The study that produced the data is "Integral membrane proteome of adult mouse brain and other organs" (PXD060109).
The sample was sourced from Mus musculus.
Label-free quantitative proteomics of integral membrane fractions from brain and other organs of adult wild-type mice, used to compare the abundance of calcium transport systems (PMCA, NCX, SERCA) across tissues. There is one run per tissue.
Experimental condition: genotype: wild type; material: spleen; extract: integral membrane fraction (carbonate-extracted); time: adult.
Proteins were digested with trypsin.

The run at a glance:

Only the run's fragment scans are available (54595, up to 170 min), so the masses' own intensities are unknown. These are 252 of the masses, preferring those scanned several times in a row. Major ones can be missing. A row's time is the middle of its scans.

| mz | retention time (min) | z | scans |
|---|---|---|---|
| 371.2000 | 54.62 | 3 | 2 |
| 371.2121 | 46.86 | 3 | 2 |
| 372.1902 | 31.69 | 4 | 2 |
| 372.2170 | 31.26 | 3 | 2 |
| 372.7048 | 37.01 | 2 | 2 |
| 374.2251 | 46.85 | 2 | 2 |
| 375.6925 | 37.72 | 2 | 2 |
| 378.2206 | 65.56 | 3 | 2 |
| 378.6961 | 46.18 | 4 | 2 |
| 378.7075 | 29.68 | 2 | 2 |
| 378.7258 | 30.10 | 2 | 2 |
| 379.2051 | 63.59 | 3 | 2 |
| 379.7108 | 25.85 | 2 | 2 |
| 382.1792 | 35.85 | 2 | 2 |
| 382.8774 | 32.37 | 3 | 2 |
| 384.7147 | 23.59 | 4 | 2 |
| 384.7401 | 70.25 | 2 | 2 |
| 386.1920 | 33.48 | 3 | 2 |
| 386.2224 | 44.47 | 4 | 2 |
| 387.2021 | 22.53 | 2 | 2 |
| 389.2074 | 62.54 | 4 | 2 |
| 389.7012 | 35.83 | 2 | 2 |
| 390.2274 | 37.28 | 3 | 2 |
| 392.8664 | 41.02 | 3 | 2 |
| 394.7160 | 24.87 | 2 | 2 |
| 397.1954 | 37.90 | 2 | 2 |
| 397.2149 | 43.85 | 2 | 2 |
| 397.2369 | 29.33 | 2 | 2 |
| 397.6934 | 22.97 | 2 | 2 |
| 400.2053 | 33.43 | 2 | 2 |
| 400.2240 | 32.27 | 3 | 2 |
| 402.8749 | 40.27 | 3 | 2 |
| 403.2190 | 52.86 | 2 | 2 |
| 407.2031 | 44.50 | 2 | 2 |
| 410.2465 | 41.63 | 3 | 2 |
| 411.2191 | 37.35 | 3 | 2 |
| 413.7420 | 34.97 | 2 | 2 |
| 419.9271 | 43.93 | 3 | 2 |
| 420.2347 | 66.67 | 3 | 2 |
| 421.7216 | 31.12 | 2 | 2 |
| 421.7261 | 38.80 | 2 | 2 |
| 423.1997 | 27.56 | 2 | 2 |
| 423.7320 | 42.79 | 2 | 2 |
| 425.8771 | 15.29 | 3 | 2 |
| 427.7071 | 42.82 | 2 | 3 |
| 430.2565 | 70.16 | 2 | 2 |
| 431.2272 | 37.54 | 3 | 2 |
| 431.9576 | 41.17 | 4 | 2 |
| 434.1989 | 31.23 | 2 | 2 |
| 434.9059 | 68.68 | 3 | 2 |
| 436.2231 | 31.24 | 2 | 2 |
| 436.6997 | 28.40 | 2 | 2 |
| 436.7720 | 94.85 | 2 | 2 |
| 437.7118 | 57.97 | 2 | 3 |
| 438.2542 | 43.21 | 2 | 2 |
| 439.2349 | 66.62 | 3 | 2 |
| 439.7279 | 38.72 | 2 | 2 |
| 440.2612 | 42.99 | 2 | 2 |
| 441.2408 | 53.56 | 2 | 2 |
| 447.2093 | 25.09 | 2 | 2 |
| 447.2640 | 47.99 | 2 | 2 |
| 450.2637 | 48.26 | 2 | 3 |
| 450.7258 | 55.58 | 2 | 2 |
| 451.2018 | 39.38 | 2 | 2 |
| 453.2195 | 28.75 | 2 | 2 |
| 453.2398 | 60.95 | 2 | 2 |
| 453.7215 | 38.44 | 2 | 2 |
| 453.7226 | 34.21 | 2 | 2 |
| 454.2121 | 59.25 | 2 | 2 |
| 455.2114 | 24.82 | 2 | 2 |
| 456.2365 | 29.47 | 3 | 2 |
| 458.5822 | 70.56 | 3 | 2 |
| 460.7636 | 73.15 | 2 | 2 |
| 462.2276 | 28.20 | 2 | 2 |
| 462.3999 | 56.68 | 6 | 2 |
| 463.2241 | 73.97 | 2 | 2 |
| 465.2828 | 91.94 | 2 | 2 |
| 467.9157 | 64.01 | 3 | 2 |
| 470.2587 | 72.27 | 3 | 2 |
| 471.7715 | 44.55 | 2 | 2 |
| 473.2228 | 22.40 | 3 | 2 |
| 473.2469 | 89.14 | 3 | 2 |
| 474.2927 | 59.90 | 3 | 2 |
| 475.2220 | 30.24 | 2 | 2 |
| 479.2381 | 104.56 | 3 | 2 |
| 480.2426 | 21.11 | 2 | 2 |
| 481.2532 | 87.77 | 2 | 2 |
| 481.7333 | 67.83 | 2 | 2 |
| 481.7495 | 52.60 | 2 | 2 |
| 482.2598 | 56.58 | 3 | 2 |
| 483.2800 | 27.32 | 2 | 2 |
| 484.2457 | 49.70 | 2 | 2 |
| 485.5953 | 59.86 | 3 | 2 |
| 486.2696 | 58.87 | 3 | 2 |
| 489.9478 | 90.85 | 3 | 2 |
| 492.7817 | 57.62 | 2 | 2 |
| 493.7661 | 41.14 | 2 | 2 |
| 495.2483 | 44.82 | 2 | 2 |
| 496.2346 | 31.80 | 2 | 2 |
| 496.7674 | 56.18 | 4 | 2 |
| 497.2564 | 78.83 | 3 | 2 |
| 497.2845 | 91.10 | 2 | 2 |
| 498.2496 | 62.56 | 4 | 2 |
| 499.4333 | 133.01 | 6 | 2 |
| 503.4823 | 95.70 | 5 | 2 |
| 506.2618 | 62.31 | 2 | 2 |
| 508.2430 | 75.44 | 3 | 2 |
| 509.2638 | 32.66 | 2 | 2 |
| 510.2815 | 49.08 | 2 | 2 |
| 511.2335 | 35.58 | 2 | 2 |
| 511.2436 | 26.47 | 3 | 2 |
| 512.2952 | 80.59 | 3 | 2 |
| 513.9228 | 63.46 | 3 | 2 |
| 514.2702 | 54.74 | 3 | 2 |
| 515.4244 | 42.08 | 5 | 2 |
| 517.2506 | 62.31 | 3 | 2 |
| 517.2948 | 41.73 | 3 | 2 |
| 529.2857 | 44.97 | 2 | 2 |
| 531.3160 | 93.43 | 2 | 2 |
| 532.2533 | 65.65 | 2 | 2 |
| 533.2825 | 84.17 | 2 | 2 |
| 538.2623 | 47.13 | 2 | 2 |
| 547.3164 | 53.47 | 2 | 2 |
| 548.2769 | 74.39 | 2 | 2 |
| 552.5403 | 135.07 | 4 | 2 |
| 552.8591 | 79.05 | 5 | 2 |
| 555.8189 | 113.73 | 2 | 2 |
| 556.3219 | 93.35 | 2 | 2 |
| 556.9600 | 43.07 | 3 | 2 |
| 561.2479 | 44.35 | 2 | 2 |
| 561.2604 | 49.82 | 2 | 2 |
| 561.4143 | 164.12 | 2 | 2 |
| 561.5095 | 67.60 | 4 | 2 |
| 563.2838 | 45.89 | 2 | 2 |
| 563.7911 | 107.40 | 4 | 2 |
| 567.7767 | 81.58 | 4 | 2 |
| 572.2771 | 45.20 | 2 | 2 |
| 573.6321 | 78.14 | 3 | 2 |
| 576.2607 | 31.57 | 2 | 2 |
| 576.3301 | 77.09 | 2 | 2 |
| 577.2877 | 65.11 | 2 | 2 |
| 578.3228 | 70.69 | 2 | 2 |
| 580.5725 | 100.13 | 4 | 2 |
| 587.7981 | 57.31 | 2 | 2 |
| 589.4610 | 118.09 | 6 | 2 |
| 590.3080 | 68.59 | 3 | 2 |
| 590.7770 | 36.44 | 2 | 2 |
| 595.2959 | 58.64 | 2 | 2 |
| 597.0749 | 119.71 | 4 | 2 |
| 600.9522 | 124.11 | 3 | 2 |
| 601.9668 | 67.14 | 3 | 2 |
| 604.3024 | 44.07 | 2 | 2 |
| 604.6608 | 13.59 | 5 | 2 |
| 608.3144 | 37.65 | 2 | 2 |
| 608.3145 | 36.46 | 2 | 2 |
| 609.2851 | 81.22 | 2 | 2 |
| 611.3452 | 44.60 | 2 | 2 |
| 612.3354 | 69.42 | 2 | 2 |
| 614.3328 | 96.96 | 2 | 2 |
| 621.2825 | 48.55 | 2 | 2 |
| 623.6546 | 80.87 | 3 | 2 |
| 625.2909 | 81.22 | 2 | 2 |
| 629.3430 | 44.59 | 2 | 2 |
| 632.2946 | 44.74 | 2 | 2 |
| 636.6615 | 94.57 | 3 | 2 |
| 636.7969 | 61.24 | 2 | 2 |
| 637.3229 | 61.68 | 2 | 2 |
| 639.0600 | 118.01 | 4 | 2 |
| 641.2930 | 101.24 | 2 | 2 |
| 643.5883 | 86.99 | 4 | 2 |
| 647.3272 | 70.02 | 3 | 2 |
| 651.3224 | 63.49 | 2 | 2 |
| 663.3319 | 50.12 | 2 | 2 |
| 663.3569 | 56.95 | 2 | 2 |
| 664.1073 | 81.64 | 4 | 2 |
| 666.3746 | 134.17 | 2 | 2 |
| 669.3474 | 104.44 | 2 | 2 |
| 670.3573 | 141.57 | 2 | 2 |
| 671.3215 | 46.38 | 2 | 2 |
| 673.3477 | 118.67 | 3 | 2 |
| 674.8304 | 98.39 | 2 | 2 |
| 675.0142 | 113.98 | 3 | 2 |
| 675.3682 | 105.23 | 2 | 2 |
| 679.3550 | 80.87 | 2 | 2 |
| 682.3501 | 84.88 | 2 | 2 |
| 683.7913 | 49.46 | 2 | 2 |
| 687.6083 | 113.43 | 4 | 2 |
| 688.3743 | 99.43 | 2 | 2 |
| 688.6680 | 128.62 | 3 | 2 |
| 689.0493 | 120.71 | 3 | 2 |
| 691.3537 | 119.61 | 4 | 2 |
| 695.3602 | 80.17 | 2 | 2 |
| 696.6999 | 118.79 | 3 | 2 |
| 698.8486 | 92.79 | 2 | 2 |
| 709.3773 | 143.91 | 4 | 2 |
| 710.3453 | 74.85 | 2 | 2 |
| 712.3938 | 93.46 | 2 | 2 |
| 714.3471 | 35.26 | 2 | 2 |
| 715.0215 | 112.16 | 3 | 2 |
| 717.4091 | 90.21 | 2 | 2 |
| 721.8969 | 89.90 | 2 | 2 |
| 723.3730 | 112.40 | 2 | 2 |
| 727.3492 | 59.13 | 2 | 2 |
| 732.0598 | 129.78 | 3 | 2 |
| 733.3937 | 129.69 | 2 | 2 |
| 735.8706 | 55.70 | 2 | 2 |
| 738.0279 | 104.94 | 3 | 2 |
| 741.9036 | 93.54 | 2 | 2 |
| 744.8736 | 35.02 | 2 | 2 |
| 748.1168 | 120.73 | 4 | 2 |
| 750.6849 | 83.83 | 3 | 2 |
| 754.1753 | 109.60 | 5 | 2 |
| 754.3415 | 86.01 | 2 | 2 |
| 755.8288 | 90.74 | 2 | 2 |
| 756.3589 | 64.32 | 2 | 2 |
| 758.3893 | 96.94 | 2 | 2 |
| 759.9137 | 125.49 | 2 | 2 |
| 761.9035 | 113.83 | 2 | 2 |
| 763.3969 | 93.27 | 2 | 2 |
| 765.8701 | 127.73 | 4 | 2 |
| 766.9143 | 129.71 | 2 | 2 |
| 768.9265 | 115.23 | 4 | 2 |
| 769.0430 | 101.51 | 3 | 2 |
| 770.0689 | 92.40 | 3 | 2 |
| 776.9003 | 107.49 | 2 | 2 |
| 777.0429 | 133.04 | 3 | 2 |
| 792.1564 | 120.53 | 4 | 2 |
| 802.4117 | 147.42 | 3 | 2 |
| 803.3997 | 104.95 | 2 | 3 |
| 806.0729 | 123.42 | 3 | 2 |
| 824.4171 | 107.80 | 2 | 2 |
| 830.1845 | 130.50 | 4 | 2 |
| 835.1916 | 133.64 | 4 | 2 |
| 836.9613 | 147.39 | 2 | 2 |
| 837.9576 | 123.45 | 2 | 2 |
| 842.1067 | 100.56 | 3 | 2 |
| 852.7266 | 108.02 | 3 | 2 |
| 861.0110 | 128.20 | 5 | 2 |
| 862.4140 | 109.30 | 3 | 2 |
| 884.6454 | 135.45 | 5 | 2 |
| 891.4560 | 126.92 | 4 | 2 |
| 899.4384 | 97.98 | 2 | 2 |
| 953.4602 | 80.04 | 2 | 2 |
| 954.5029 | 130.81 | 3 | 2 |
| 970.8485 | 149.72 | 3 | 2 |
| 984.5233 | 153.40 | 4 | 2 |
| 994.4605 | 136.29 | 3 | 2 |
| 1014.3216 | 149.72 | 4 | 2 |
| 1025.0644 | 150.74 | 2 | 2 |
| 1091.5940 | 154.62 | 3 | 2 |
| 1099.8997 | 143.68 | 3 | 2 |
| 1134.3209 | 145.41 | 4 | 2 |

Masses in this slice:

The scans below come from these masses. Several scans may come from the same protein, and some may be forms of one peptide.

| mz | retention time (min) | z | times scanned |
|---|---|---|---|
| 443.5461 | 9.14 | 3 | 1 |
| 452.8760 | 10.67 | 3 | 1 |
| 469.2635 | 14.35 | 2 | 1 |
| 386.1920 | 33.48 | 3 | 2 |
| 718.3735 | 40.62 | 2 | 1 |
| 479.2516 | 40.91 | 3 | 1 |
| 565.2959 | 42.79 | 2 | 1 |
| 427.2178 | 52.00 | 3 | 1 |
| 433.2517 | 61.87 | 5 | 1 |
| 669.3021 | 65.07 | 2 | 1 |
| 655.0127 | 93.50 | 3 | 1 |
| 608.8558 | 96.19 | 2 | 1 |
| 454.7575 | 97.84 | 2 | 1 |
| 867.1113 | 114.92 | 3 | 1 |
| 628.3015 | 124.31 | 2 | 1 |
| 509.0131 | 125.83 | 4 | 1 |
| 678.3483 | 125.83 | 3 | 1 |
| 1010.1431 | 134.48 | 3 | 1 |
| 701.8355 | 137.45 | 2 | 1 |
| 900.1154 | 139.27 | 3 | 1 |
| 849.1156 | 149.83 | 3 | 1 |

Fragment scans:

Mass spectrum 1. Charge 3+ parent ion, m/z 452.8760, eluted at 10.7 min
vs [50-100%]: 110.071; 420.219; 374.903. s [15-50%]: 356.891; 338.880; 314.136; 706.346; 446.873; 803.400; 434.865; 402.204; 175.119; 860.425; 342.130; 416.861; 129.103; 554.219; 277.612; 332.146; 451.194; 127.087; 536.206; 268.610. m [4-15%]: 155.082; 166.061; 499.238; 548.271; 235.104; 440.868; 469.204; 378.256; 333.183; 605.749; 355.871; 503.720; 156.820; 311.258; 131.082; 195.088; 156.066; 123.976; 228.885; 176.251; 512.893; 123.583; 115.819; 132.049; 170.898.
Candidate: [Formyl]-HGHHGPGTQSASR
Assignment confidence: 30%
Other contenders: something unlisted - 70%
Peak labels:
y1	175.119
y3	333.183
y4	420.219
y5	548.271
y7	706.346
y8	803.400
y8++	402.204
y9	860.425
y10++	499.238
b1	166.061
b5	554.219
b5++	277.612
b9++	469.204
b3-H2O	342.130
b5-H2O	536.206
b5-H2O++	268.610
b10-H2O++	503.720
a2	195.088
a3	332.146
p-H2O+++	446.873
internal GP-CO	127.087
internal GP	155.082
H immonium	110.071

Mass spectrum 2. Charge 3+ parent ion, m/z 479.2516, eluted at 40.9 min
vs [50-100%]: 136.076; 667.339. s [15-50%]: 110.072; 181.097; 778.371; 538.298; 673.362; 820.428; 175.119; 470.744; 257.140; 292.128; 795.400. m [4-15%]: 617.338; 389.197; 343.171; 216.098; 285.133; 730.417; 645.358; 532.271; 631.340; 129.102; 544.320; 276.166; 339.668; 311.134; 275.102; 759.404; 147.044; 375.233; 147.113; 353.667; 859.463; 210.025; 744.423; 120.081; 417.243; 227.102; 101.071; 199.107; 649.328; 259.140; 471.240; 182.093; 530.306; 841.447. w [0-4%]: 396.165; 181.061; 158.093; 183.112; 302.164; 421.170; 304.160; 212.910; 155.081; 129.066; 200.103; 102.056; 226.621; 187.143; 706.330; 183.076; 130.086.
Candidate: ADRHPELSQNLR
Assignment confidence: 99%
Peak labels:
y1	175.119
y4	530.306
y5	617.338
y6	730.417
y7	859.463
b3	343.171
b6	706.330
b6++	353.667
y1-NH3	158.093
y4-NH3++	257.140
y7-H2O	841.447
Q immonium	101.071
E immonium	102.056
H immonium	110.072

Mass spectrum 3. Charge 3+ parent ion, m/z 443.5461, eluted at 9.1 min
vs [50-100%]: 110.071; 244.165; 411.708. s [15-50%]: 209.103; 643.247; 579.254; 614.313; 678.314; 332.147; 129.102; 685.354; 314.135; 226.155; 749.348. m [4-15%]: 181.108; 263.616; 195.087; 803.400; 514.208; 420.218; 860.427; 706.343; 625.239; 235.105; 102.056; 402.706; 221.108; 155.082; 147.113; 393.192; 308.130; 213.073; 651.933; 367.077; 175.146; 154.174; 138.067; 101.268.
Candidate: HGHHGPGTQSASR
Assignment confidence: 99%
Peak labels:
y4	420.218
y7	706.343
y8	803.400
y9	860.427
b2	195.087
b3	332.147
b4++	235.105
b5++	263.616
y8-H2O++	393.192
b3-H2O	314.135
H immonium	110.071
Looks chimeric with: HASM[Oxidation]AEPK, charge 2, m/z 443.71; its peaks: y1 147.113, b2 209.103, y2 244.165, b5 514.208, b6 643.247, y6 678.314, y7 749.348

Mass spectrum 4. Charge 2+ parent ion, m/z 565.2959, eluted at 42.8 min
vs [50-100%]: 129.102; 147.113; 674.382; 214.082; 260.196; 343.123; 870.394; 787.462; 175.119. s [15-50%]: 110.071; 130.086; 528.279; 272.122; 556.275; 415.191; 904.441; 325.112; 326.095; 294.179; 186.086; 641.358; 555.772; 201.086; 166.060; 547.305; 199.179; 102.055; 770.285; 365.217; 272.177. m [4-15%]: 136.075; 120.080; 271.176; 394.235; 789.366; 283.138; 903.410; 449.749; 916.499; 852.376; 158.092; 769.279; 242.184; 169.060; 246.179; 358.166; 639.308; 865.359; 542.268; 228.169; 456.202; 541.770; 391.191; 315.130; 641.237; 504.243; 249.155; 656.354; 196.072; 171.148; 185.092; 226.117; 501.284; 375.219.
Candidate: [Formyl]-NAEIGNKDIK
Assignment confidence: 70%
Other contenders: something unlisted - 30%
Peak labels:
y1	147.113
y2	260.196
y3	375.219
y6	674.382
y7	787.462
y7++	394.235
y8	916.499
b2	214.082
b3	343.123
b4	456.202
b8	870.394
y1-H2O	129.102
y1-NH3	130.086
y2-H2O	242.184
y8-H2O++	449.749
b2-H2O	196.072
b3-H2O	325.112
b3-NH3	326.095
b8-H2O	852.376
a2	186.086
a3	315.130
internal AE	201.086
internal GNKD	415.191
E immonium	102.055

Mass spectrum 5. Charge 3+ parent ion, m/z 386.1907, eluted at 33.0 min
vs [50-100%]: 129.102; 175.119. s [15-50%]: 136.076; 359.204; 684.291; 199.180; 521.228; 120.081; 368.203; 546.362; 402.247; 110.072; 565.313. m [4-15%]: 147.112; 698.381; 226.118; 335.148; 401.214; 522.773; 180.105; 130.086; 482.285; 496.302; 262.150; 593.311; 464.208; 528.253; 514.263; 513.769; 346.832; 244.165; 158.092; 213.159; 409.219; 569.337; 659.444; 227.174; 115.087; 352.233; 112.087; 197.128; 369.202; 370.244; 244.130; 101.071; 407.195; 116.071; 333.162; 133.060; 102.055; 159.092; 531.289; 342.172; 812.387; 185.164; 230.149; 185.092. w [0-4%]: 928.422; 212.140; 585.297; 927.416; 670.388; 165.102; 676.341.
Candidate: TKDKYWC[Carbamidomethyl]R
Assignment confidence: 99%
Peak labels:
y1	175.119
y2	335.148
y3	521.228
y4	684.291
y5	812.387
y6	927.416
y6++	464.208
y7++	528.253
b2	230.149
y1-NH3	158.092
b2-H2O	212.140
internal DKY	407.195
R-NH3 immonium	112.087
Y immonium	136.076
W immonium	159.092
y6 isotope	928.422

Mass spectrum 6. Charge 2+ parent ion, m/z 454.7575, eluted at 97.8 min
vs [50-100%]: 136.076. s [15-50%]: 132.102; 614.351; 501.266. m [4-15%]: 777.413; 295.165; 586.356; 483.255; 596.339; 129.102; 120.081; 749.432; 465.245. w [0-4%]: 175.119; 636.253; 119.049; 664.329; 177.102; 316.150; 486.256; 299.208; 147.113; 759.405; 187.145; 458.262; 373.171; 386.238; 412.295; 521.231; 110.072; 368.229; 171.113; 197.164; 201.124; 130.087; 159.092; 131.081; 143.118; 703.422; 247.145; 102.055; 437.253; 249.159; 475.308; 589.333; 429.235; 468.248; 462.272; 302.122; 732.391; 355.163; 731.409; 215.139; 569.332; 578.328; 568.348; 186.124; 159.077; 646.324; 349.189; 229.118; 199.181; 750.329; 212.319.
Candidate: KGLSDLYL
Assignment confidence: 99%
Peak labels:
y1	132.102
y2	295.165
b2	186.124
b3	299.208
b4	386.238
b5	501.266
b6	614.351
b7	777.413
b4-H2O	368.229
b5-H2O	483.255
b6-H2O	596.339
b7-H2O	759.405
a6	586.356
internal GL-CO	143.118
internal GL	171.113
internal LS	201.124
internal DL	229.118
internal LSD	316.150
internal GLSD	373.171
internal LSDL	429.235
Y immonium	136.076

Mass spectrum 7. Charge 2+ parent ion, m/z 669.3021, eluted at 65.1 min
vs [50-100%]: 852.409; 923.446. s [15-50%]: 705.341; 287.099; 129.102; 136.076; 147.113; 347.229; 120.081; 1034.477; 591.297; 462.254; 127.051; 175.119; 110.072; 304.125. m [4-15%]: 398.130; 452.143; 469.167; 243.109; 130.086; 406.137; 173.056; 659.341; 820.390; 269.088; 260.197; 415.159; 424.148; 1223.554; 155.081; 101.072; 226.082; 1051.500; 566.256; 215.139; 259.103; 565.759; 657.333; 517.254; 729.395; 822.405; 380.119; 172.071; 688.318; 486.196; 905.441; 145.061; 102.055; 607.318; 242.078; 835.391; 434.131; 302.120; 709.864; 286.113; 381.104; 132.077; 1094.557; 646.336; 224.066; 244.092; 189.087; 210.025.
Candidate: N[Deamidated]GNQAFNEDSLK
Assignment confidence: 80%
Other contenders: NGN[Deamidated]QAFNEDSLK - 15%
These differ only in where the modification sits.
Peak labels, assuming the first:
y1	147.113
y2	260.197
y3	347.229
y4	462.254
y5	591.297
y6	705.341
y7	852.409
y8	923.446
y9	1051.500
b2	173.056
b3	287.099
b4	415.159
b5	486.196
y1-H2O	129.102
y1-NH3	130.086
y6-NH3	688.318
y7-NH3	835.391
y8-H2O	905.441
y9-NH3	1034.477
y9-H2O++	517.254
b3-H2O	269.088
b4-NH3	398.130
b5-NH3	469.167
a2	145.061
a3	259.103
internal GN	172.071
internal NE-H2O	226.082
internal NQ	243.109
internal NE	244.092
Q immonium	101.072
E immonium	102.055
F immonium	120.081

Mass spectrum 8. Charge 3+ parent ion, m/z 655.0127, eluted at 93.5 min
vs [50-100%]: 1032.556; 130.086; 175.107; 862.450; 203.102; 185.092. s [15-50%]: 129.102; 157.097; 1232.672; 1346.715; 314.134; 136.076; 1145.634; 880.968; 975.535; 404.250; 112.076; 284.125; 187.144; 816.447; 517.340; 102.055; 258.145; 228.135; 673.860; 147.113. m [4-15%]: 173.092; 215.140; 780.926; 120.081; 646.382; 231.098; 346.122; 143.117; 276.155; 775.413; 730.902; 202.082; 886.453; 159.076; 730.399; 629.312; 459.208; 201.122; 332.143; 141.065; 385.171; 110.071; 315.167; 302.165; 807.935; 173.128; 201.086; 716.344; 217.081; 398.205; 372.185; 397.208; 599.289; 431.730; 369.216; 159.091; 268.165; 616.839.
Candidate: TTEATLNSLGISEELKEK
Assignment confidence: 99%
Peak labels:
y1	147.113
y2	276.155
y3	404.250
y5	646.382
y6	775.413
y7	862.450
y7++	431.730
y8	975.535
y9	1032.556
y10	1145.634
y11	1232.672
y11++	616.839
y12	1346.715
y12++	673.860
y13++	730.399
y14++	780.926
y15++	816.447
y16++	880.968
b2	203.102
b3	332.143
y1-H2O	129.102
y1-NH3	130.086
y2-H2O	258.145
y15-NH3++	807.935
b2-H2O	185.092
b3-H2O	314.134
b4-H2O	385.171
a2	175.107
internal AT	173.092
internal SL-CO	173.128
internal TL-CO	187.144
internal EA	201.086
internal SL	201.122
internal NS	202.082
internal TL	215.140
internal SE	217.081
internal LN	228.135
internal TE	231.098
internal LNS	315.167
internal SEE	346.122
internal NSLG	372.185
internal ISEE	459.208
E immonium	102.055
y13++ isotope	730.902

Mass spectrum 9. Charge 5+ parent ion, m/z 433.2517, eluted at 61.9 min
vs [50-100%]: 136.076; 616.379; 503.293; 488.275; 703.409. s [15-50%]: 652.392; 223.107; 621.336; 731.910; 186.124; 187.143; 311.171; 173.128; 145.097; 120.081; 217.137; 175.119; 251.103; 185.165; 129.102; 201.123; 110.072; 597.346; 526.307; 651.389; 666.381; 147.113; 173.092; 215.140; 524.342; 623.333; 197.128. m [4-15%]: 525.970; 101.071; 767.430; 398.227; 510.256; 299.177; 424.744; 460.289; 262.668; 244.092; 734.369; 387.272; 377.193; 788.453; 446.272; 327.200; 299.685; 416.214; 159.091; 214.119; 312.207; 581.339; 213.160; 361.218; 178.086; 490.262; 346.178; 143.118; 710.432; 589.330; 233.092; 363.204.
Candidate: TATITVLPQRPHHLHVVSR
Assignment confidence: 99%
Peak labels:
y1	175.119
y3	361.218
y4	460.289
y5	597.346
y5++	299.177
y6	710.432
y12++	731.910
y13++	788.453
y13+++	525.970
b2	173.092
b5	488.275
b11-NH3++	581.339
a2	145.097
Q immonium	101.071
H immonium	110.072
y13+++ isotope	526.307

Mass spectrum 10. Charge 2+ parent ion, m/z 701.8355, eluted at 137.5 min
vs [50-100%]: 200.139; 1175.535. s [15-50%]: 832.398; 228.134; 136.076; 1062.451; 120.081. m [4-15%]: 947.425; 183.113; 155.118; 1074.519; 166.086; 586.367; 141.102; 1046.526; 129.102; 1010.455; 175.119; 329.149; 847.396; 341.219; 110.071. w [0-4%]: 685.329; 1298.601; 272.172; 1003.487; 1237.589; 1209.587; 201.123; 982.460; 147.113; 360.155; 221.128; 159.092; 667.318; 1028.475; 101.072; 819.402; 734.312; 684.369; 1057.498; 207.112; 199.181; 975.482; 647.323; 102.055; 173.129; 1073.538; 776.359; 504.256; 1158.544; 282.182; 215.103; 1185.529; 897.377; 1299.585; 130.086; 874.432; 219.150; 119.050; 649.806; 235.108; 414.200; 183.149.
Candidate: NILDDFREAYF
Assignment confidence: 99%
Peak labels:
y1	166.086
y2	329.149
y5	685.329
y6	832.398
y7	947.425
y8	1062.451
y9	1175.535
b2	228.134
b3	341.219
b8	1003.487
b9	1074.519
b10	1237.589
y5-H2O	667.318
b9-NH3	1057.498
a2	200.139
a8	975.482
a9	1046.526
a10	1209.587
internal AY-CO	207.112
internal AY	235.108
internal FREA	504.256
E immonium	102.055
F immonium	120.081
Y immonium	136.076

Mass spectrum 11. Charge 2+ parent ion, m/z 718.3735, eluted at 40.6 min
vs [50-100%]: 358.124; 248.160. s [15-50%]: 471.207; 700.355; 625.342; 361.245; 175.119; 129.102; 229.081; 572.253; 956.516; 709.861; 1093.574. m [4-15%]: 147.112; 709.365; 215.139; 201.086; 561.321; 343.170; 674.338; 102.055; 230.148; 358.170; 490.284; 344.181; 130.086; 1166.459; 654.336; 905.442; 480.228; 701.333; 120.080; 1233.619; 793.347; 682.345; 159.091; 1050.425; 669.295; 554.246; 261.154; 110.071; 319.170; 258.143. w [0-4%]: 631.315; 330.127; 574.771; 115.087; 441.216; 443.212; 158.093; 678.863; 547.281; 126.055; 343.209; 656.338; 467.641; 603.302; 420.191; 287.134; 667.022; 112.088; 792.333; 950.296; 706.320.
The same neutral mass as scan 2, at another charge and at about the same time. Shared peaks include that scan's b3, b6 and y1.
Candidate: ADRHPELSQNLR
Assignment confidence: 99%
Peak labels:
y1	175.119
y8	956.516
y9	1093.574
y9++	547.281
y10++	625.342
b3	343.170
b4	480.228
b6	706.320
b10++	574.771
b11++	631.315
y1-NH3	158.093
y11-NH3++	674.338
p-H2O++	709.365
p-NH3++	709.861
E immonium	102.055
H immonium	110.071
R-NH3 immonium	112.088

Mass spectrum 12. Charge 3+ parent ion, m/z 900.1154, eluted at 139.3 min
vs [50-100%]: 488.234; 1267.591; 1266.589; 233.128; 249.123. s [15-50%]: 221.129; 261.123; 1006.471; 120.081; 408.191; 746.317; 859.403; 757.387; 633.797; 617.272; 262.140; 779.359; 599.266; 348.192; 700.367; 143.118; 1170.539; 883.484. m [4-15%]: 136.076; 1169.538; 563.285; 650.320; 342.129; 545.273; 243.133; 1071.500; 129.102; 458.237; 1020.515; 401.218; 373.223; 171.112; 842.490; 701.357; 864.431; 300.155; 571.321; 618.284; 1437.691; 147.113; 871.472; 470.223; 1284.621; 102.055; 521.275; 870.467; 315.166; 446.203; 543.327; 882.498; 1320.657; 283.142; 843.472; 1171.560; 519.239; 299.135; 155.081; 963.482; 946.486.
Candidate: TFVSQPGFVGLEGLPYFLEEPEDK
Assignment confidence: 99%
Peak labels:
y1	147.113
y2	262.140
y4	488.234
y5	617.272
y6	746.317
y7	859.403
y8	1006.471
y9	1169.538
y10	1266.589
y10++	633.797
b2	249.123
b3	348.192
b5	563.285
b8	864.431
b9	963.482
b10	1020.515
y1-H2O	129.102
y4-H2O	470.223
y5-H2O	599.266
b5-H2O	545.273
a2	221.129
internal GL-CO	143.118
internal PG	155.081
internal GL	171.112
internal PY-CO	233.128
internal LE	243.133
internal PY	261.123
internal QPG	283.142
internal GLE	300.155
internal VSQ	315.166
internal PED	342.129
internal PGFV	401.218
internal PYF	408.191
internal PGFVG	458.237
internal LPYF	521.275
internal PGFVGL	571.321
internal PYFLE	650.320
internal PYFLEE	779.359
E immonium	102.055
F immonium	120.081
Y immonium	136.076
y9 isotope	1170.539
y10 isotope	1267.591

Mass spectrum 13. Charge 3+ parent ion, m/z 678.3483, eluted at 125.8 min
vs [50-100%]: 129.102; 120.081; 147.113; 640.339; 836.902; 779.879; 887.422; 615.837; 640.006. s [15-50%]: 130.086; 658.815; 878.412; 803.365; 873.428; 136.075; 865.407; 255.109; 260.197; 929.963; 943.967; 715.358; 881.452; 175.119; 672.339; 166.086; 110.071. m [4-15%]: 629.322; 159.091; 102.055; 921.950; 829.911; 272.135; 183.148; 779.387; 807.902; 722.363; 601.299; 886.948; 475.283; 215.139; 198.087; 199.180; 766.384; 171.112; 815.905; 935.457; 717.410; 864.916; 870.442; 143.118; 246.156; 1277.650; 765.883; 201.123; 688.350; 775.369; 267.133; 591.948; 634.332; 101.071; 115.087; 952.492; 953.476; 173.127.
Candidate: DRPSFAELREDLENTLK
Assignment confidence: 99%
Peak labels:
y1	147.113
y2	260.197
y4	475.283
y6	717.410
y10++	615.837
y15++	881.452
y16+++	640.006
b2	272.135
b7	803.365
b10++	601.299
b11++	658.815
b12++	715.358
b13++	779.879
b14++	836.902
b15++	887.422
b16++	943.967
y1-H2O	129.102
y1-NH3	130.086
b2-NH3	255.109
b15-H2O++	878.412
b16-NH3++	935.457
a7	775.369
p-H2O+++	672.339
internal TL	215.139
E immonium	102.055
F immonium	120.081
y16+++ isotope	640.339

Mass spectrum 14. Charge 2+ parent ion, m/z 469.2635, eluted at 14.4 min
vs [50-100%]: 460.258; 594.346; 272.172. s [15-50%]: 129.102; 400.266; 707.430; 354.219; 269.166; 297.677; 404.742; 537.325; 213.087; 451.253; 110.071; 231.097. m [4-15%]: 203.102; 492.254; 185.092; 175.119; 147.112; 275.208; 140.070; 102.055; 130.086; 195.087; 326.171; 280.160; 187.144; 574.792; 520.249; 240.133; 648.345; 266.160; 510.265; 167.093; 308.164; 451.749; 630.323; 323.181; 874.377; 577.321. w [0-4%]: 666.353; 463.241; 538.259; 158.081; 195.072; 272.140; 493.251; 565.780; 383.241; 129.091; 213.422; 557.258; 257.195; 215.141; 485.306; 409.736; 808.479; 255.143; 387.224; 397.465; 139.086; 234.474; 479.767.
Candidate: ETLGHKPR
Assignment confidence: 99%
Peak labels:
y1	175.119
y2	272.172
y3	400.266
y4	537.325
y4++	269.166
y5	594.346
y5++	297.677
y6	707.430
y6++	354.219
y7	808.479
y7++	404.742
b2	231.097
b5	538.259
b6	666.353
y2-NH3	255.143
y3-NH3	383.241
y5-NH3	577.321
b2-H2O	213.087
b3-H2O	326.171
b5-H2O	520.249
b6-H2O	648.345
a1	102.055
a2	203.102
a5	510.265
p-H2O++	460.258
internal GH-CO	167.093
internal TL-CO	187.144
internal GH	195.087
internal TL	215.141
internal HK	266.160
internal GHK	323.181
H immonium	110.071

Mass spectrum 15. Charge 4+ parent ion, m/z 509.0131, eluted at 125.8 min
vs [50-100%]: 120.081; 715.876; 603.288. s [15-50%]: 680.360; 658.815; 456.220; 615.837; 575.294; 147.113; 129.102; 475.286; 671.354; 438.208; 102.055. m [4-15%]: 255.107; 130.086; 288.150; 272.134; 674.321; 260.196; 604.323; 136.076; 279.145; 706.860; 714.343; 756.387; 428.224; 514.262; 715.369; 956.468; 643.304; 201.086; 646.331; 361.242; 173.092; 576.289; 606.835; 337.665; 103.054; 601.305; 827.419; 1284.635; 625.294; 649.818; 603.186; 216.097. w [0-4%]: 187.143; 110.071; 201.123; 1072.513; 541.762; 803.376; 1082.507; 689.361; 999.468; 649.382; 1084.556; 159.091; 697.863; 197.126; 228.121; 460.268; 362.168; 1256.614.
Same neutral mass as scan 13, at another charge and at about the same time. Shared peaks include that scan's b2, b10++, b11++, y1, y2, y4 and y10++.
Candidate: DRPSFAELREDLENTLK
Assignment confidence: 99%
Peak labels:
y1	147.113
y2	260.196
y3	361.242
y4	475.286
y5	604.323
y10++	615.837
y11++	680.360
y12++	715.876
b2	272.134
b4	456.220
b5	603.288
b6	674.321
b6++	337.665
b10++	601.305
b11++	658.815
y1-H2O	129.102
y1-NH3	130.086
y10-H2O++	606.835
y11-H2O++	671.354
b2-NH3	255.107
b4-H2O	438.208
a4	428.224
a5	575.294
a6	646.331
internal AE-CO	173.092
internal AE	201.086
internal NT	216.097
internal LRED	514.262
E immonium	102.055
F immonium	120.081

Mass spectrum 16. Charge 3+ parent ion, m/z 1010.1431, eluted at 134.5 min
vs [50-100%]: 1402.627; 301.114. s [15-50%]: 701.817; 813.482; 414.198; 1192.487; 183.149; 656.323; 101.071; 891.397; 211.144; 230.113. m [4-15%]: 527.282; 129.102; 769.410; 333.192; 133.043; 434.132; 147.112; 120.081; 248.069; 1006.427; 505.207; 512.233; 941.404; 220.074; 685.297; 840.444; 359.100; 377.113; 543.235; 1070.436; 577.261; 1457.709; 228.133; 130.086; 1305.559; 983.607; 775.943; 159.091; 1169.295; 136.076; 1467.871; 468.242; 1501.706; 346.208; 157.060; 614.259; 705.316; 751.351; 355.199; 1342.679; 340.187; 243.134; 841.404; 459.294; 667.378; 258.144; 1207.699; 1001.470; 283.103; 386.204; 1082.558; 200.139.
Candidate: DGQILELADNTQTQVPLGEDWQDEWK
Assignment confidence: 99%
Peak labels:
y1	147.112
y2	333.192
y4	577.261
y5	705.316
y6	891.397
y7	1006.427
y9	1192.487
y11	1402.627
y11++	701.817
y12	1501.706
y12++	751.351
b3	301.114
b4	414.198
b5	527.282
b6	656.323
b7	769.410
b8	840.444
y1-H2O	129.102
y1-NH3	130.086
b3-H2O	283.103
a4	386.204
internal PL-CO	183.149
internal QV-CO	200.139
internal PL	211.144
internal QV	228.133
internal TQ	230.113
internal LE	243.134
internal PLGED	512.233
Q immonium	101.071
W immonium	159.091

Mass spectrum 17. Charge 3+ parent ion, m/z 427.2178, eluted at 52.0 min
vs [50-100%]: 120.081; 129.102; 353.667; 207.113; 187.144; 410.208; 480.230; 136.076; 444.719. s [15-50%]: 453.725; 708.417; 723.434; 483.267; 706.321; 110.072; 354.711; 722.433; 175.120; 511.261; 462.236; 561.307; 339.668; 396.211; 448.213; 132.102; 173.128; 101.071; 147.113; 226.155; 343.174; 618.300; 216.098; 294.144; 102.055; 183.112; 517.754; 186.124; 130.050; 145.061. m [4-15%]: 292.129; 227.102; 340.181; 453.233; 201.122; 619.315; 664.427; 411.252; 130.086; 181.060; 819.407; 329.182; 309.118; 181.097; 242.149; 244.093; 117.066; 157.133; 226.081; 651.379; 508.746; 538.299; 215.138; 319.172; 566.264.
Against scan 11, the neutral mass is about 156.10 Da lighter. Recurring here: scan 11's b3, b4 and b6.
Candidate: ADRHPELSQNL
Assignment confidence: 99%
Peak labels:
y1	132.102
b3	343.174
b4	480.230
b6	706.321
b6++	353.667
b7	819.407
b7++	410.208
b8++	453.725
b9++	517.754
b8-H2O++	444.719
b9-H2O++	508.746
b10-NH3++	566.264
internal LSQ	329.182
Q immonium	101.071
E immonium	102.055
H immonium	110.072

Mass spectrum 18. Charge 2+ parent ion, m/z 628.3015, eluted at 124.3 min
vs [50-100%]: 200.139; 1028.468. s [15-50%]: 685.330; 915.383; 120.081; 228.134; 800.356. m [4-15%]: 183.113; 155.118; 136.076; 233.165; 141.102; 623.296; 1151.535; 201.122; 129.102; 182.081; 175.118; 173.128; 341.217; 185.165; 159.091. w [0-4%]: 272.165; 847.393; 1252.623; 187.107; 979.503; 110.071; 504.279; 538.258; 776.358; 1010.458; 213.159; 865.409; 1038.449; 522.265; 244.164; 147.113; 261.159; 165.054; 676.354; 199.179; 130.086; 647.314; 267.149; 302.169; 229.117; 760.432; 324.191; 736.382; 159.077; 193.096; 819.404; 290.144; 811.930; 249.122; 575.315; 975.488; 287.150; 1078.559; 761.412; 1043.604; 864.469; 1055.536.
Compared with scan 10, this peptide measures about 147.07 Da lighter. Recurring here: that scan's b2 and b3. Moved by the same mass: that scan's y2 to 182.081 (y1 here), y5 to 538.258 (y4 here), y6 to 685.330 (y5 here), y7 to 800.356 (y6 here), y8 to 915.383 (y7 here).
Candidate: NILDDFREAY
Assignment confidence: 99%
Peak labels:
y1	182.081
y4	538.258
y5	685.330
y6	800.356
y7	915.383
y8	1028.468
b2	228.134
b3	341.217
y8-H2O	1010.458
b3-NH3	324.191
a2	200.139
internal LD-CO	201.122
internal LD	229.117
F immonium	120.081
Y immonium	136.076

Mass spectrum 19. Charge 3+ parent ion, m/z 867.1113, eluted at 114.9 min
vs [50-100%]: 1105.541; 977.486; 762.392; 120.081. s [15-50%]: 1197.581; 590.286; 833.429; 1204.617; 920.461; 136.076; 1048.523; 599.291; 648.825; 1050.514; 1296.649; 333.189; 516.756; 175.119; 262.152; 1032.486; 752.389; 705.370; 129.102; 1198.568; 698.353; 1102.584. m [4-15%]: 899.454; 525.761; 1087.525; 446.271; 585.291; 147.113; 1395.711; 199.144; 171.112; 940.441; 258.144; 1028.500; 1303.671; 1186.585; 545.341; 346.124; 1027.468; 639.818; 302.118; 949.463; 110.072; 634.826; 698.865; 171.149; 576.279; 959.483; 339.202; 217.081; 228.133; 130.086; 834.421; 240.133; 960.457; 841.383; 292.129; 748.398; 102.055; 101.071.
Candidate: VASVGKDEYTFVVVGAGSAGC[Carbamidomethyl]VLASR
Assignment confidence: 99%
Peak labels:
y1	175.119
y2	262.152
y3	333.189
y4	446.271
y5	545.341
y6	705.370
y7	762.392
y8	833.429
y9	920.461
y10	977.486
y11	1048.523
y12	1105.541
y13	1204.617
y14	1303.671
b2	171.112
b3	258.144
b9	949.463
b10	1050.514
b10++	525.761
b11	1197.581
b11++	599.291
b12	1296.649
b12++	648.825
b13	1395.711
b13++	698.353
y10-H2O	959.483
y10-NH3	960.457
y12-H2O	1087.525
y13-H2O	1186.585
b3-H2O	240.133
b4-H2O	339.202
b10-H2O	1032.486
b10-H2O++	516.756
b11-H2O++	590.286
b12-H2O++	639.818
internal VV-CO	171.149
internal VV	199.144
internal VGA	228.133
E immonium	102.055
F immonium	120.081
Y immonium	136.076

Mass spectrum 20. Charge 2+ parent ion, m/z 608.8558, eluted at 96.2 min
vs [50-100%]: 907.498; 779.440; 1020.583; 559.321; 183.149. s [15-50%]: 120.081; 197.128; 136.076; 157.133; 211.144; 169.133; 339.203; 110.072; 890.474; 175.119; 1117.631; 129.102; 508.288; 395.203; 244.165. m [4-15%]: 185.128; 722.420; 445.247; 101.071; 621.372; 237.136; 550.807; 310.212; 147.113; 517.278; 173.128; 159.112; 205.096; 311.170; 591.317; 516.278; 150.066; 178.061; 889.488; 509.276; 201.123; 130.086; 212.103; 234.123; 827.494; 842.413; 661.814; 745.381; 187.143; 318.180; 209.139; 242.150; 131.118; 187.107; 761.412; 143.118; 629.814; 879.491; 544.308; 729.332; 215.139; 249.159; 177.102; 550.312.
Candidate: VPLQGTLLGYR
Assignment confidence: 99%
Peak labels:
y1	175.119
y3	395.203
y4	508.288
y5	621.372
y6	722.420
y7	779.440
y8	907.498
y9	1020.583
y10	1117.631
y10++	559.321
b2	197.128
b3	310.212
y8-H2O	889.488
y8-NH3	890.474
y8-H2O++	445.247
y10-H2O++	550.312
y10-NH3++	550.807
a2	169.133
internal PL-CO	183.149
internal TL-CO	187.143
internal PL	211.144
internal TL	215.139
internal LQ	242.150
internal PLQ	339.203
Q immonium	101.071
Y immonium	136.076

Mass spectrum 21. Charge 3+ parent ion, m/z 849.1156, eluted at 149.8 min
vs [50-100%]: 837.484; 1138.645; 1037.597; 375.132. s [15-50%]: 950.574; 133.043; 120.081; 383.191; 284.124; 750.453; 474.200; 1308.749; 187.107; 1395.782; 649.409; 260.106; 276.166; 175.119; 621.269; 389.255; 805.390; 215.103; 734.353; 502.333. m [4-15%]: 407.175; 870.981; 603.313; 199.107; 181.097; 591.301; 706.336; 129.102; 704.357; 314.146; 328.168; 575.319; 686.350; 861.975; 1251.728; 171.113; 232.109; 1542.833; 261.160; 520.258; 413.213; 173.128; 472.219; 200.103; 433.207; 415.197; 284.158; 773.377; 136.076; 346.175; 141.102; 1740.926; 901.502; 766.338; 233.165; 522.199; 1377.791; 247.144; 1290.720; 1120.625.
Candidate: DVC[Carbamidomethyl]VFLAPTFSGLTSISTFLLTR
Assignment confidence: 99%
Peak labels:
y1	175.119
y2	276.166
y3	389.255
y4	502.333
y5	649.409
y6	750.453
y7	837.484
y8	950.574
y9	1037.597
y10	1138.645
y11	1251.728
y12	1308.749
y13	1395.782
y16++	870.981
b2	215.103
b3	375.132
b4	474.200
b5	621.269
b6	734.353
b7	805.390
y10-H2O	1120.625
y16-H2O++	861.975
a2	187.107
internal GL	171.113
internal PT-H2O	181.097
internal PT	199.107
internal VC[Carbamidomethyl]-CO	232.109
internal FL-CO	233.165
internal VF	247.144
internal VC[Carbamidomethyl]	260.106
internal FL	261.160
internal PTF-H2O	328.168
internal PTF	346.175
internal C[Carbamidomethyl]VF	407.175
internal PTFS	433.207
internal C[Carbamidomethyl]VFL	520.258
internal PTFSGL	603.313
F immonium	120.081
C(cam) immonium	133.043

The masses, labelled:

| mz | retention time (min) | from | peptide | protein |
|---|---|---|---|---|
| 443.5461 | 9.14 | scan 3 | HGHHGPGTQSASR | a variant or close relative of Stt3b |
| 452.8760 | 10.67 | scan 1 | [Formyl]-HGHHGPGTQSASR (only a guess) | a variant or close relative of Stt3b, if the peptide is right |
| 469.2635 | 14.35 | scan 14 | ETLGHKPR | Stt3b |
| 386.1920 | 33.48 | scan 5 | TKDKYWC[Carbamidomethyl]R | Cd300a |
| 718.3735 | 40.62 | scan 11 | ADRHPELSQNLR | Cd300a |
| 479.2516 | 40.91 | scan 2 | ADRHPELSQNLR | Cd300a |
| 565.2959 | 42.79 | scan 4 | [Formyl]-NAEIGNKDIK (uncertain) | Stt3b, if the peptide is right |
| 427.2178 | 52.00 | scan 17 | ADRHPELSQNL | Cd300a |
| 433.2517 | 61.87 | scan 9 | TATITVLPQRPHHLHVVSR | Axl |
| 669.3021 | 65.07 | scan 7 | N[Deamidated]GNQAFNEDSLK (site uncertain) | Lamtor2 |
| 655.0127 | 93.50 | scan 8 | TTEATLNSLGISEELKEK | Axl |
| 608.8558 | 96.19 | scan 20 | VPLQGTLLGYR | Axl |
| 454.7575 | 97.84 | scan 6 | KGLSDLYL | Cd300a |
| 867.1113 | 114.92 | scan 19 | VASVGKDEYTFVVVGAGSAGC[Carbamidomethyl]VLASR | Chdh |
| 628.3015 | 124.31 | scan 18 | NILDDFREAY | Stt3b |
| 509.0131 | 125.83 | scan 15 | DRPSFAELREDLENTLK | Axl |
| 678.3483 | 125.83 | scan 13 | DRPSFAELREDLENTLK | Axl |
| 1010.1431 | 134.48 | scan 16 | DGQILELADNTQTQVPLGEDWQDEWK | Axl |
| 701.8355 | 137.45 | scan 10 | NILDDFREAYF | Stt3b |
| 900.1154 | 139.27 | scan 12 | TFVSQPGFVGLEGLPYFLEEPEDK | Axl |
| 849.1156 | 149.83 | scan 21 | DVC[Carbamidomethyl]VFLAPTFSGLTSISTFLLTR | Stt3b |

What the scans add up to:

- Scans 2, 5, 6, 11 and 17: 4 peptides of CMRF35-like molecule 8 (Cd300a, Q6SJQ0). These scans cover residues 54-61, 216-227 and 311-318 of its 318 residues.
- Scans 3, 10, 14, 18 and 21: 5 peptides of Dolichyl-diphosphooligosaccharide--protein glycosyltransferase subunit STT3B (Stt3b, Q3TDQ1) or of its close relatives. Scans 1 and 4 may belong here too.
- Scans 8, 9, 12, 13, 15, 16 and 20: 6 peptides of Tyrosine-protein kinase receptor UFO (Axl, Q00993). These scans cover residues 66-91, 119-142, 212-230, 352-362, 502-519 and 786-802 of its 888 residues.